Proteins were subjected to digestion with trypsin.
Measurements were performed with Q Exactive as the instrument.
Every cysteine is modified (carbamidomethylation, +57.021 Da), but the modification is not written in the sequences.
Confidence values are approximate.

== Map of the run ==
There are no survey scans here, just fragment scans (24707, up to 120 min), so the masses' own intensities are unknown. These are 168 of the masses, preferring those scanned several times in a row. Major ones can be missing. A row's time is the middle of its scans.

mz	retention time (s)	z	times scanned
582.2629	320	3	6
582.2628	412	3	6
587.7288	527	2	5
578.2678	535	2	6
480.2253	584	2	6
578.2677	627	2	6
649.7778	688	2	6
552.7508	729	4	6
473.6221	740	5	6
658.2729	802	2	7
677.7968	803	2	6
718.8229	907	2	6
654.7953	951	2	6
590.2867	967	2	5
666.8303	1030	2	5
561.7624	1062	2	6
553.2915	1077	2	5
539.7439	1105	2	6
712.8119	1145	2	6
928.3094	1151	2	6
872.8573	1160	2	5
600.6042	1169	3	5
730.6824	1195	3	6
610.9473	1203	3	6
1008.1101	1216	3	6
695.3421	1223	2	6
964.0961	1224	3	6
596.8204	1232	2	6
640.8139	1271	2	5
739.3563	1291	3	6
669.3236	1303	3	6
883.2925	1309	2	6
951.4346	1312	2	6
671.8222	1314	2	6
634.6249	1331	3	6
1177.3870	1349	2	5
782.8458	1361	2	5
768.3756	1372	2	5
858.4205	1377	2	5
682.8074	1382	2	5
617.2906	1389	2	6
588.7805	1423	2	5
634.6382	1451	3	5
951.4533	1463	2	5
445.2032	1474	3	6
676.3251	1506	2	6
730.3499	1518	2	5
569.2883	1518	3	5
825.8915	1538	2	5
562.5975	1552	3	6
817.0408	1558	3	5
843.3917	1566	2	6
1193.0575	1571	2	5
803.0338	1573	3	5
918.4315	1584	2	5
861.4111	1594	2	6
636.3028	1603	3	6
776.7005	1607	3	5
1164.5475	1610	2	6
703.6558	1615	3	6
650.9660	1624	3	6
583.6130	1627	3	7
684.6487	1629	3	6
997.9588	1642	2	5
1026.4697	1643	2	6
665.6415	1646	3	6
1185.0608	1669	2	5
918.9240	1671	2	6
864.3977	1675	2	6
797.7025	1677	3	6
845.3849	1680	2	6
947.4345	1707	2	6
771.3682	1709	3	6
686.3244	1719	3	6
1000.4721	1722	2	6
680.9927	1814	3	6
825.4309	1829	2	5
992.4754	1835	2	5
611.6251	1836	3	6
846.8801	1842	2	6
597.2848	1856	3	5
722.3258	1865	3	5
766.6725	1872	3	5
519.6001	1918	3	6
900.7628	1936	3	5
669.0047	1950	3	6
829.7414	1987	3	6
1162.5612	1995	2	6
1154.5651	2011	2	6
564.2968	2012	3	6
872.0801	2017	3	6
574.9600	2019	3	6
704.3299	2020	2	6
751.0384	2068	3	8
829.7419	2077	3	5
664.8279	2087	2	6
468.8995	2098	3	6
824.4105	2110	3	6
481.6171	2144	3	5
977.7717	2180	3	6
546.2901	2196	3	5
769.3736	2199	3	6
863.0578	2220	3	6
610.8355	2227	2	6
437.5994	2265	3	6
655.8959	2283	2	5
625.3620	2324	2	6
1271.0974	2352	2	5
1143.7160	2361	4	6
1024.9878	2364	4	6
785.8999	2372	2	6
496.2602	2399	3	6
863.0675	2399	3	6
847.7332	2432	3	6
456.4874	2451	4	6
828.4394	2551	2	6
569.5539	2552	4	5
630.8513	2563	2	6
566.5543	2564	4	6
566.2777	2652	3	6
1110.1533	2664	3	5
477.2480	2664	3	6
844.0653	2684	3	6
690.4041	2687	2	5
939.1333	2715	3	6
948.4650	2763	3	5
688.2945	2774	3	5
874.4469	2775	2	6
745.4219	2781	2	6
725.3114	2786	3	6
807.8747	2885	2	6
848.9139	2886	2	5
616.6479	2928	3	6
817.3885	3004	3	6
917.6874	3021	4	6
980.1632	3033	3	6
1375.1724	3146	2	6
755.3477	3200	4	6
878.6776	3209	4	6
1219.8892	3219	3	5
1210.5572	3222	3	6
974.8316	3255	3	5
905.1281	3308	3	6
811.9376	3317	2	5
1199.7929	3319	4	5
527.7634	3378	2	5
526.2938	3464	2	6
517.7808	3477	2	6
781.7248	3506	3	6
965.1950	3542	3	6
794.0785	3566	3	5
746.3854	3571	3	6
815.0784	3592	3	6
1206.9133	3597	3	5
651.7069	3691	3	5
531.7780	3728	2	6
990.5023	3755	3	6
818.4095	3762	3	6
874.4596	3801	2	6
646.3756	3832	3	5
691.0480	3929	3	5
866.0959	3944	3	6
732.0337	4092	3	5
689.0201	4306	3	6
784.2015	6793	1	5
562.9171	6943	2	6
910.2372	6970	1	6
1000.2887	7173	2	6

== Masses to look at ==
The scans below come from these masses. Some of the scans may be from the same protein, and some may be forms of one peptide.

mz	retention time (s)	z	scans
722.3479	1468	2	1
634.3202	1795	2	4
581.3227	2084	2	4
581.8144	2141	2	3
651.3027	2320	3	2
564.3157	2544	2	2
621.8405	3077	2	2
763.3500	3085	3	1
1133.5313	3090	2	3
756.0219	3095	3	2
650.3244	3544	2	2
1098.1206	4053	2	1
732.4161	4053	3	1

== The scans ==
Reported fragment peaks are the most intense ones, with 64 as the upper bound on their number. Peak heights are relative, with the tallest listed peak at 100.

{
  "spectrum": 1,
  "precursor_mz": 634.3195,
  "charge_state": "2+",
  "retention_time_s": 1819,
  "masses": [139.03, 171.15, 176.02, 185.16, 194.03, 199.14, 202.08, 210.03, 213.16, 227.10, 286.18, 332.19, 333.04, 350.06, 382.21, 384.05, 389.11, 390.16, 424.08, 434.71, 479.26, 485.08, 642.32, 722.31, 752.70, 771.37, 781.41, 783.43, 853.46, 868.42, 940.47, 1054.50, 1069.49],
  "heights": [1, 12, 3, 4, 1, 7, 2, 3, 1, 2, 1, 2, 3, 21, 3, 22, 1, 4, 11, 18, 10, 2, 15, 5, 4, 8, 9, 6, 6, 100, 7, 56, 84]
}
First choice: VVSNPEYFNAK [high]
Assigned peaks: 171.15 a2 | 199.14 b2 | 202.08 int(SN) | 227.10 int(PE) | 286.18 b3 | 332.19 y3 | 382.21 b4-H2O | 390.16 int(PEY) | 434.71 y7^2+ | 479.26 y4 | 642.32 y5 | 722.31 int(PEYFNA) | 771.37 y6 | 868.42 y7 | 1069.49 y9

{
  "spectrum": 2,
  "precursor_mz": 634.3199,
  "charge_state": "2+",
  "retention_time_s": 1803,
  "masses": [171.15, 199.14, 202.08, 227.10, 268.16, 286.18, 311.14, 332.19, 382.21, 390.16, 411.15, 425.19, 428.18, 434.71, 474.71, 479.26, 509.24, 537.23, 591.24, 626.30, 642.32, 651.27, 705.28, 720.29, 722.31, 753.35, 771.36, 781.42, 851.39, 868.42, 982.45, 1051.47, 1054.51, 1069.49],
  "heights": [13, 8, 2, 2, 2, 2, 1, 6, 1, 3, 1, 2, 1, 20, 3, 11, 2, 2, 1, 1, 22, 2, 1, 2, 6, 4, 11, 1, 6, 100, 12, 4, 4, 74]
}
The same precursor as scan 1 and at about the same time. Shared peaks include that scan's b3, y3, y4, y5, y6, y7, y7^2+ and y9.
First choice: VVSNPEYFNAK [high]
Assigned peaks: 171.15 a2 | 199.14 b2 | 202.08 int(SN) | 227.10 int(PE) | 268.16 b3-H2O | 286.18 b3 | 311.14 int(YF) | 332.19 y3 | 382.21 b4-H2O | 390.16 int(PEY) | 428.18 int(SNPE) | 434.71 y7^2+ | 479.26 y4 | 537.23 int(PEYF) | 642.32 y5 | 722.31 int(PEYFNA) | 753.35 y6-H2O | 771.36 y6 | 851.39 y7-NH3 | 868.42 y7 | 982.45 y8 | 1069.49 y9

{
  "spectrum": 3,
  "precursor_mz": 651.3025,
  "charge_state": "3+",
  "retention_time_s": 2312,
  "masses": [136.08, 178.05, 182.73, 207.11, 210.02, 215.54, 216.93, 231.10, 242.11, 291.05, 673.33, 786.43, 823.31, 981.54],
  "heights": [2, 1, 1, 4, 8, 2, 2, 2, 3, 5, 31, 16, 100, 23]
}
First choice: KCVDGIITEIPSCCDGK [low]
Assigned peaks: 231.10 y4-H2O^2+ | 673.33 b6 | 786.43 b7 | 823.31 y7

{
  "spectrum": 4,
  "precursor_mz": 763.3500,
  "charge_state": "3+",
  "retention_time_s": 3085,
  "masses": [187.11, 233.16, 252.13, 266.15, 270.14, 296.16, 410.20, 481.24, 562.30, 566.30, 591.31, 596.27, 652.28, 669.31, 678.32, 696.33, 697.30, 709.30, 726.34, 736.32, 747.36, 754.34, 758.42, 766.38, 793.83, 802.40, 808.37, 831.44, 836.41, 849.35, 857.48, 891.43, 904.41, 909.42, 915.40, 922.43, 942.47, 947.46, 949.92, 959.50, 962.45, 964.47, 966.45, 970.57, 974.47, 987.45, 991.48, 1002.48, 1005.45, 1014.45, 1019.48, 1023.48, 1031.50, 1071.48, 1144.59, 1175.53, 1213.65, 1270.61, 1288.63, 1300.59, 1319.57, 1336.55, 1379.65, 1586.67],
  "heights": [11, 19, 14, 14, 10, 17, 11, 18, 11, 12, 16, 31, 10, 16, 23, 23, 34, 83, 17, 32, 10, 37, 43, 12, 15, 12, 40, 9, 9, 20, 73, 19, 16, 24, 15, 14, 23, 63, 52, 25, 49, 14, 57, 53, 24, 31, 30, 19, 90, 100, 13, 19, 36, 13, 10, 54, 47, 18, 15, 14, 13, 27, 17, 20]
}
First choice: unknown

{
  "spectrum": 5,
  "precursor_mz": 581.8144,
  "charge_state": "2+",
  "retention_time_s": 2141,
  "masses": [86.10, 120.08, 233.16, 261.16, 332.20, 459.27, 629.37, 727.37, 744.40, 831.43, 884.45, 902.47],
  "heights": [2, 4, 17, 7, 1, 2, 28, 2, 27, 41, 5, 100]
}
First choice: FIASN(+0.98)GLNAVR [high]
Assigned peaks: 86.10 imm(L/I) | 120.08 imm(F) | 233.16 a2 | 261.16 b2 | 332.20 b3 | 459.27 y4 | 629.37 y6 | 727.37 y7-NH3 | 744.40 y7 | 831.43 y8 | 884.45 y9-H2O | 902.47 y9

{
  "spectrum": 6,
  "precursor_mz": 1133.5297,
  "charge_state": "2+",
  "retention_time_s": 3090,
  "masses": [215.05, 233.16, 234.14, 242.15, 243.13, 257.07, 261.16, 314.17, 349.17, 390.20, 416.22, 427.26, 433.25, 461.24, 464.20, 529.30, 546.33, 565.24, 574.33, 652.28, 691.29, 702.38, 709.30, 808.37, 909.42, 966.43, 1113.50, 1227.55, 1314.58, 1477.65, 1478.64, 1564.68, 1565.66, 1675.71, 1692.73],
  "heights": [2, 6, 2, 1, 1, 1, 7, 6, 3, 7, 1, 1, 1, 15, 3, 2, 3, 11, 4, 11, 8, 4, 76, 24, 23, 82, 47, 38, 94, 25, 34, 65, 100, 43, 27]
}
First choice: FLEALQSYSNFGTVGSTDDSK [high]
Assigned peaks: 233.16 a2 | 234.14 y2 | 242.15 int(LQ) | 243.13 int(LE) | 261.16 b2 | 314.17 int(LEA) | 349.17 y3 | 390.20 b3 | 427.26 int(LEAL) | 433.25 a4 | 461.24 b4 | 464.20 y4 | 546.33 a5 | 565.24 y5 | 574.33 b5 | 652.28 y6 | 691.29 y7-H2O | 702.38 b6 | 709.30 y7 | 808.37 y8 | 909.42 y9 | 966.43 y10 | 1113.50 y11 | 1227.55 y12 | 1314.58 y13 | 1477.65 y14 | 1478.64 y14 isotope | 1564.68 y15 | 1675.71 y16-NH3 | 1692.73 y16

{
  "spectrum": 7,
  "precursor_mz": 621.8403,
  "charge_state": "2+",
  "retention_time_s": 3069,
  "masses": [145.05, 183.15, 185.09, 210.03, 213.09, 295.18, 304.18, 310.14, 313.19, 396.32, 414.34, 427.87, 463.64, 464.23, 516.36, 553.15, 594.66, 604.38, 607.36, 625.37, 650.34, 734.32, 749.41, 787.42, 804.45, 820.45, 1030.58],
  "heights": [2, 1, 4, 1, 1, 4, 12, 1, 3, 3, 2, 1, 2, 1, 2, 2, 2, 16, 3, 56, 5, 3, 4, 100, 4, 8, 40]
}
First choice: DPPLAVFQLDK [high]
Assigned peaks: 185.09 a2 | 213.09 b2 | 310.14 b3 | 625.37 int(PPLAVF) | 650.34 y5 | 749.41 y6 | 820.45 y7 | 1030.58 y9

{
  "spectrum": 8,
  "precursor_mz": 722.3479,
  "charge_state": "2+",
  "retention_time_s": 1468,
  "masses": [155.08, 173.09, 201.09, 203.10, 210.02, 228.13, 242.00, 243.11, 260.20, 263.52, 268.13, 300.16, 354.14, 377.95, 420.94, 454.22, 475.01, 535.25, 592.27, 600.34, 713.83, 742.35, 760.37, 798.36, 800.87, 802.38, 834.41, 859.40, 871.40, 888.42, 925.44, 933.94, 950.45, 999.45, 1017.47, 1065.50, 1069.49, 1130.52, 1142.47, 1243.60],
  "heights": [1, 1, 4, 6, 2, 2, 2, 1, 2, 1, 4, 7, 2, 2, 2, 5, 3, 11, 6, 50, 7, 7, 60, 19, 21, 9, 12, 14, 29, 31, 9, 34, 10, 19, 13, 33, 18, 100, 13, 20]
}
First choice: AEINQQCPNELK [high]
Assigned peaks: 173.09 a2 | 201.09 b2 | 228.13 int(IN) | 243.11 int(NQ) | 260.20 y2 | 600.34 y5 | 713.83 precursor-NH3^2+ | 742.35 y6-H2O | 760.37 y6 | 871.40 y7-NH3 | 888.42 y7 | 999.45 y8-NH3 | 1130.52 y9 | 1243.60 y10

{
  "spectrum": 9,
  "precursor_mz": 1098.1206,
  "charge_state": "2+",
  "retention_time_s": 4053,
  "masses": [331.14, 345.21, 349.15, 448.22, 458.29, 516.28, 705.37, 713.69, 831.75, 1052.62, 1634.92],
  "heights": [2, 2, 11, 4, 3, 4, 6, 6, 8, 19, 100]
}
First choice: NSFVLPSLGIDPELALALPTK [fairly high]
Assigned peaks: 331.14 b3-H2O | 345.21 y3 | 349.15 b3 | 448.22 b4 | 458.29 y4 | 1052.62 y10 | 1634.92 y16

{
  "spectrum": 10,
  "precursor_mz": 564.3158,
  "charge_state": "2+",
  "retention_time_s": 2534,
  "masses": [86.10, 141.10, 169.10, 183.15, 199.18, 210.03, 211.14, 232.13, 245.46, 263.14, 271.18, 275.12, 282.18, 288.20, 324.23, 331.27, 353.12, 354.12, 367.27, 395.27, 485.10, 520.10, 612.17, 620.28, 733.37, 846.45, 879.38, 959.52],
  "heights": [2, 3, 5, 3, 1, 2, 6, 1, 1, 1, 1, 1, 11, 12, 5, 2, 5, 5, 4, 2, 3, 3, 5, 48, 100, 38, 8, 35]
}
First choice: APLIIGCDLR [high]
Assigned peaks: 86.10 imm(L/I) | 141.10 a2 | 169.10 b2 | 183.15 int(PL-CO) | 211.14 int(PL) | 271.18 y2-NH3 | 282.18 b3 | 288.20 y2 | 324.23 int(PLI) | 367.27 a4 | 395.27 b4 | 620.28 y5 | 733.37 y6 | 846.45 y7 | 959.52 y8

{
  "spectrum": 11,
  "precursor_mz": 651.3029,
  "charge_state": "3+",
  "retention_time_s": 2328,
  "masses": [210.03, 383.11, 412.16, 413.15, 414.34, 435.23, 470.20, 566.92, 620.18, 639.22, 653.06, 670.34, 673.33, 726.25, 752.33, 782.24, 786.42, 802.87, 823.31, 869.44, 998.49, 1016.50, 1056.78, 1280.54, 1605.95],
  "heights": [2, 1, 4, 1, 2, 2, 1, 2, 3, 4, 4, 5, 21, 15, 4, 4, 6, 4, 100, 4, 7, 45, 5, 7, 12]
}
First choice: KCVDGIITEIPSCCDGK [fairly high]
Assigned peaks: 412.16 y7^2+ | 435.23 b8-H2O^2+ | 620.18 int(PSCCD) | 639.22 y5 | 673.33 b6 | 726.25 y6 | 786.42 b7 | 823.31 y7 | 998.49 b9-H2O | 1016.50 b9

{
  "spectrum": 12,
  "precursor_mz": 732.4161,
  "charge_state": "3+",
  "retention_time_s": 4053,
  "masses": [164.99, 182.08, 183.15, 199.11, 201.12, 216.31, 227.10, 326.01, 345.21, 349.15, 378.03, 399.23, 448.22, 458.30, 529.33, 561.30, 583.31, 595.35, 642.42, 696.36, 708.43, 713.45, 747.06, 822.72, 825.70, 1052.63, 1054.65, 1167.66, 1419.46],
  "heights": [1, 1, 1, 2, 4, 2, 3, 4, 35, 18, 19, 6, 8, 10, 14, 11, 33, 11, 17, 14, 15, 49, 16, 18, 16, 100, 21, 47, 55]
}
Same neutral mass as scan 9, in a different charge state and at about the same time. Shared peaks include scan 9's b3, b4, y3, y4 and y10.
First choice: NSFVLPSLGIDPELALALPTK [high]
Assigned peaks: 199.11 int(PT) | 201.12 int(SL) | 227.10 int(PE) | 345.21 y3 | 349.15 b3 | 399.23 int(LGID) | 448.22 b4 | 458.30 y4 | 529.33 y5 | 561.30 b5 | 583.31 int(PSLGID) | 642.42 y6 | 713.45 y7 | 1052.63 y10 | 1167.66 y11

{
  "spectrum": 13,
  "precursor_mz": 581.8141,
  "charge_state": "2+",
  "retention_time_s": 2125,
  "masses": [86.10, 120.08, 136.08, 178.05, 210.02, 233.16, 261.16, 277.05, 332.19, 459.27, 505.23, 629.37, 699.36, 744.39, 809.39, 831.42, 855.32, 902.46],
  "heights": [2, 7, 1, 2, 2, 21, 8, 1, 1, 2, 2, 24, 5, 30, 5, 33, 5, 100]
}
The same precursor as scan 5 and at about the same time. Shared peaks include scan 5's b2, b3, y4, y6, y7, y8 and y9.
First choice: FIASN(+0.98)GLNAVR [high]
Assigned peaks: 86.10 imm(L/I) | 120.08 imm(F) | 233.16 a2 | 261.16 b2 | 332.19 b3 | 459.27 y4 | 629.37 y6 | 744.39 y7 | 831.42 y8 | 902.46 y9

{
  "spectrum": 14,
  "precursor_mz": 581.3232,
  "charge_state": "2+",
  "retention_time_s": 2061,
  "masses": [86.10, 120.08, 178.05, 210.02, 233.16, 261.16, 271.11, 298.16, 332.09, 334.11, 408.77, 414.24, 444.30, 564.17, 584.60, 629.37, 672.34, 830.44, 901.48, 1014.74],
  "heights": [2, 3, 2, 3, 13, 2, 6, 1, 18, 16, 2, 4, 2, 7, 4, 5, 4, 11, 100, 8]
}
Compared with scan 13, the neutral mass is about 0.98 Da lighter. The peaks in common include that scan's b2 and y6. Shifted by that mass: scan 13's y8 to 830.44, y9 to 901.48.
First choice: FIASNGLNAVR [fairly high]
Assigned peaks: 86.10 imm(L/I) | 120.08 imm(F) | 233.16 a2 | 261.16 b2 | 629.37 y6 | 830.44 y8 | 901.48 y9

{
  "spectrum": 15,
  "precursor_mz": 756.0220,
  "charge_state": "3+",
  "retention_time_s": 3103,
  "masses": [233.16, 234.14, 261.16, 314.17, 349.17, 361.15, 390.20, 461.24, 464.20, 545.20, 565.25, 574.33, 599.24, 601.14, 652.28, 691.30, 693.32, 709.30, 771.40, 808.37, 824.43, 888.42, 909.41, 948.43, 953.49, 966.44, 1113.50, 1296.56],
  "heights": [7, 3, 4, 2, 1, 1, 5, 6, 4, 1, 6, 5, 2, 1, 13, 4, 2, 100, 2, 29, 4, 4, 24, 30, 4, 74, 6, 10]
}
Same neutral mass as scan 6, at another charge and at about the same time. Shared peaks include that scan's y4, y5, y6, y7, y8, y9, y10 and y11.
First choice: FLEALQSYSNFGTVGSTDDSK [high]
Assigned peaks: 233.16 a2 | 234.14 y2 | 261.16 b2 | 314.17 int(LEA) | 349.17 y3 | 390.20 b3 | 461.24 b4 | 464.20 y4 | 565.25 y5 | 574.33 b5 | 652.28 y6 | 691.30 y7-H2O | 709.30 y7 | 771.40 b7-H2O | 808.37 y8 | 909.41 y9 | 948.43 y10-H2O | 966.44 y10 | 1113.50 y11 | 1296.56 y13-H2O

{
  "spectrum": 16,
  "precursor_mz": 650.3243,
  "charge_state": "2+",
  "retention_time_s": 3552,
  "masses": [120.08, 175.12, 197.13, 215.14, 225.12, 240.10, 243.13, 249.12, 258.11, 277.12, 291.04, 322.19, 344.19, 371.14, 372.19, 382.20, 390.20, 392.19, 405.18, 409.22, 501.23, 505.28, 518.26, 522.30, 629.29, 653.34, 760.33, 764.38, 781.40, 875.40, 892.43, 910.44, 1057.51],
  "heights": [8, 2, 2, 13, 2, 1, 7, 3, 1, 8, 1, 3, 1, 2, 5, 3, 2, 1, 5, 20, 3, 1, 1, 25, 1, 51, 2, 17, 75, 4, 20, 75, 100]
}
First choice: ELFEQMLSFR [high]
Assigned peaks: 120.08 imm(F) | 175.12 y1 | 215.14 a2 | 225.12 b2-H2O | 240.10 int(EQ-H2O) | 243.13 b2 | 249.12 int(FE-CO) | 258.11 int(EQ) | 277.12 int(FE) | 322.19 y2 | 372.19 b3-H2O | 382.20 y6-H2O^2+ | 390.20 b3 | 392.19 y3-NH3 | 405.18 int(FEQ) | 409.22 y3 | 501.23 b4-H2O | 505.28 y4-NH3 | 518.26 int(LFEQ) | 522.30 y4 | 629.29 b5-H2O | 653.34 y5 | 760.33 b6-H2O | 764.38 y6-NH3 | 781.40 y6 | 892.43 y7-H2O | 910.44 y7 | 1057.51 y8

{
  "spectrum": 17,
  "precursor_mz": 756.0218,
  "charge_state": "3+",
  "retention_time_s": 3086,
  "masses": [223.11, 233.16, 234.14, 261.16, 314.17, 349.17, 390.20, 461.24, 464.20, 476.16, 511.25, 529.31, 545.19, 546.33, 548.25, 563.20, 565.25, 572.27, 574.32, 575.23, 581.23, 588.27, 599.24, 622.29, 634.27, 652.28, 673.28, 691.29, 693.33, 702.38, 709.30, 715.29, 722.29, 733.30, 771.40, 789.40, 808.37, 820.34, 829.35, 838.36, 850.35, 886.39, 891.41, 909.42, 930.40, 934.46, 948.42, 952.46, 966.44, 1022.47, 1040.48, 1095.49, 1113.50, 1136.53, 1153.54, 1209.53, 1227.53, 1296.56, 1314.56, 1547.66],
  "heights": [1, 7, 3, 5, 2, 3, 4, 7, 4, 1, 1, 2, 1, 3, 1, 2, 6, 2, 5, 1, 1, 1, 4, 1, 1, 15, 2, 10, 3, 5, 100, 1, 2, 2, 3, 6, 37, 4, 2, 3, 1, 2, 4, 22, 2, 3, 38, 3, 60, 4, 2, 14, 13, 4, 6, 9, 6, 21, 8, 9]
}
Same precursor as scan 15 and at about the same time. Shared peaks include scan 15's y4, y5, y6, y7, y8, y9, y10 and y11.
First choice: FLEALQSYSNFGTVGSTDDSK [high]
Assigned peaks: 233.16 a2 | 234.14 y2 | 261.16 b2 | 314.17 int(LEA) | 349.17 y3 | 390.20 b3 | 461.24 b4 | 464.20 y4 | 546.33 a5 | 548.25 y11-H2O^2+ | 565.25 y5 | 574.32 b5 | 634.27 y6-H2O | 652.28 y6 | 691.29 y7-H2O | 702.38 b6 | 709.30 y7 | 771.40 b7-H2O | 808.37 y8 | 838.36 y16-NH3^2+ | 891.41 y9-H2O | 909.42 y9 | 930.40 y18-NH3^2+ | 934.46 b8-H2O | 948.42 y10-H2O | 952.46 b8 | 966.44 y10 | 1022.47 b9-NH3 | 1095.49 y11-H2O | 1113.50 y11 | 1136.53 b10-NH3 | 1153.54 b10 | 1209.53 y12-H2O | 1227.53 y12 | 1296.56 y13-H2O | 1314.56 y13 | 1547.66 y15-NH3

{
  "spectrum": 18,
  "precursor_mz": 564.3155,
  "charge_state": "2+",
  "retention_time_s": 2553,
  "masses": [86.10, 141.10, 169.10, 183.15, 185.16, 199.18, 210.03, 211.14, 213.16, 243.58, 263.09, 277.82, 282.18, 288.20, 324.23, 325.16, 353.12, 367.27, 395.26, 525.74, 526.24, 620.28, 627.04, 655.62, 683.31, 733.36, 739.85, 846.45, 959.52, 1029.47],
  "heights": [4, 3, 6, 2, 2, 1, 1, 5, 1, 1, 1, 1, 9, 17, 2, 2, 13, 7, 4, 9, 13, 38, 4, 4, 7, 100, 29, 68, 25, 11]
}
The same precursor as scan 10 and at about the same time. Shared peaks include that scan's b2, b3, b4, y2, y5, y6, y7 and y8.
First choice: APLIIGCDLR [high]
Assigned peaks: 86.10 imm(L/I) | 141.10 a2 | 169.10 b2 | 183.15 int(PL-CO) | 211.14 int(PL) | 282.18 b3 | 288.20 y2 | 324.23 int(PLI) | 367.27 a4 | 395.26 b4 | 620.28 y5 | 733.36 y6 | 846.45 y7 | 959.52 y8

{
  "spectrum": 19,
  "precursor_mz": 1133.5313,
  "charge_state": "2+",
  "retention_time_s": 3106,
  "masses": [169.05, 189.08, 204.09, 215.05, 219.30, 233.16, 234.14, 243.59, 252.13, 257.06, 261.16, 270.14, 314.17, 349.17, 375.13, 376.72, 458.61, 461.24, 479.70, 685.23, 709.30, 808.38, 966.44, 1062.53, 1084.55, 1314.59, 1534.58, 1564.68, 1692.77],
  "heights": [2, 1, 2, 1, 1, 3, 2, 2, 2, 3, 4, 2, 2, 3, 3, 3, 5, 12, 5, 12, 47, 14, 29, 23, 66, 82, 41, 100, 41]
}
Same precursor as scan 6 and at about the same time. Recurring here: that scan's b4, y2, y3, y7, y8, y10, y13 and y15.
First choice: FLEALQSYSNFGTVGSTDDSK [fairly high]
Assigned peaks: 233.16 a2 | 234.14 y2 | 261.16 b2 | 349.17 y3 | 461.24 b4 | 709.30 y7 | 808.38 y8 | 966.44 y10 | 1314.59 y13 | 1564.68 y15

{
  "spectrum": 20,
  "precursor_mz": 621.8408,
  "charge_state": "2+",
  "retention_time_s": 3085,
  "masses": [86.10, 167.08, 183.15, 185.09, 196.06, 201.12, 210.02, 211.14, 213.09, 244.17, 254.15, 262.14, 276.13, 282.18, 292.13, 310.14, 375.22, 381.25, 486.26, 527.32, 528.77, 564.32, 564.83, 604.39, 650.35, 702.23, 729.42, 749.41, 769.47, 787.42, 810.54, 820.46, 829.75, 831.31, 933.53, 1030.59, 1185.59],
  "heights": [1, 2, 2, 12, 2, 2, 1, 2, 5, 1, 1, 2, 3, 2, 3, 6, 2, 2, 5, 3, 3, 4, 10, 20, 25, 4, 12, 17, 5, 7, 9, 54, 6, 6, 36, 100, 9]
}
The same precursor as scan 7 and at about the same time. Shared peaks include that scan's b2, b3, y5, y6, y7 and y9.
First choice: DPPLAVFQLDK [high]
Assigned peaks: 86.10 imm(L/I) | 183.15 int(PL-CO) | 185.09 a2 | 211.14 int(PL) | 213.09 b2 | 262.14 y2 | 276.13 int(FQ) | 282.18 int(PLA) | 292.13 b3-H2O | 310.14 b3 | 375.22 y3 | 381.25 int(PLAV) | 486.26 y4-NH3 | 564.32 y10^2+ | 650.35 y5 | 749.41 y6 | 820.46 y7 | 933.53 y8 | 1030.59 y9

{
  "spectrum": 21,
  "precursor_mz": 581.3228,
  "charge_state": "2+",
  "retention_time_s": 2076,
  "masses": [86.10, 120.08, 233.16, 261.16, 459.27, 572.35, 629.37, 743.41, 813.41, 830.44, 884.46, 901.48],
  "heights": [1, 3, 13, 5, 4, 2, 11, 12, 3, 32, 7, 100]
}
Same precursor as scan 14 and at about the same time. Recurring here: scan 14's b2, y6, y8 and y9.
First choice: FIASNGLNAVR [high]
Assigned peaks: 86.10 imm(L/I) | 120.08 imm(F) | 233.16 a2 | 261.16 b2 | 459.27 y4 | 572.35 y5 | 629.37 y6 | 743.41 y7 | 813.41 y8-NH3 | 830.44 y8 | 884.46 y9-NH3 | 901.48 y9

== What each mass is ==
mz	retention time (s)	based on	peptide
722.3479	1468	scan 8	AEINQQCPNELK
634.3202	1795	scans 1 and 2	VVSNPEYFNAK
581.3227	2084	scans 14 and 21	FIASNGLNAVR
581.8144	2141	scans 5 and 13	FIASN(+0.98)GLNAVR
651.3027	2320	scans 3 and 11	KCVDGIITEIPSCCDGK
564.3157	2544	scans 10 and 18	APLIIGCDLR
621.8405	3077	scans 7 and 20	DPPLAVFQLDK
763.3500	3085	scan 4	no label
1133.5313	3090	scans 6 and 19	FLEALQSYSNFGTVGSTDDSK
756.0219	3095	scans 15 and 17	FLEALQSYSNFGTVGSTDDSK
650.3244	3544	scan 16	ELFEQMLSFR
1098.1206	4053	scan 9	NSFVLPSLGIDPELALALPTK
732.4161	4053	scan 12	NSFVLPSLGIDPELALALPTK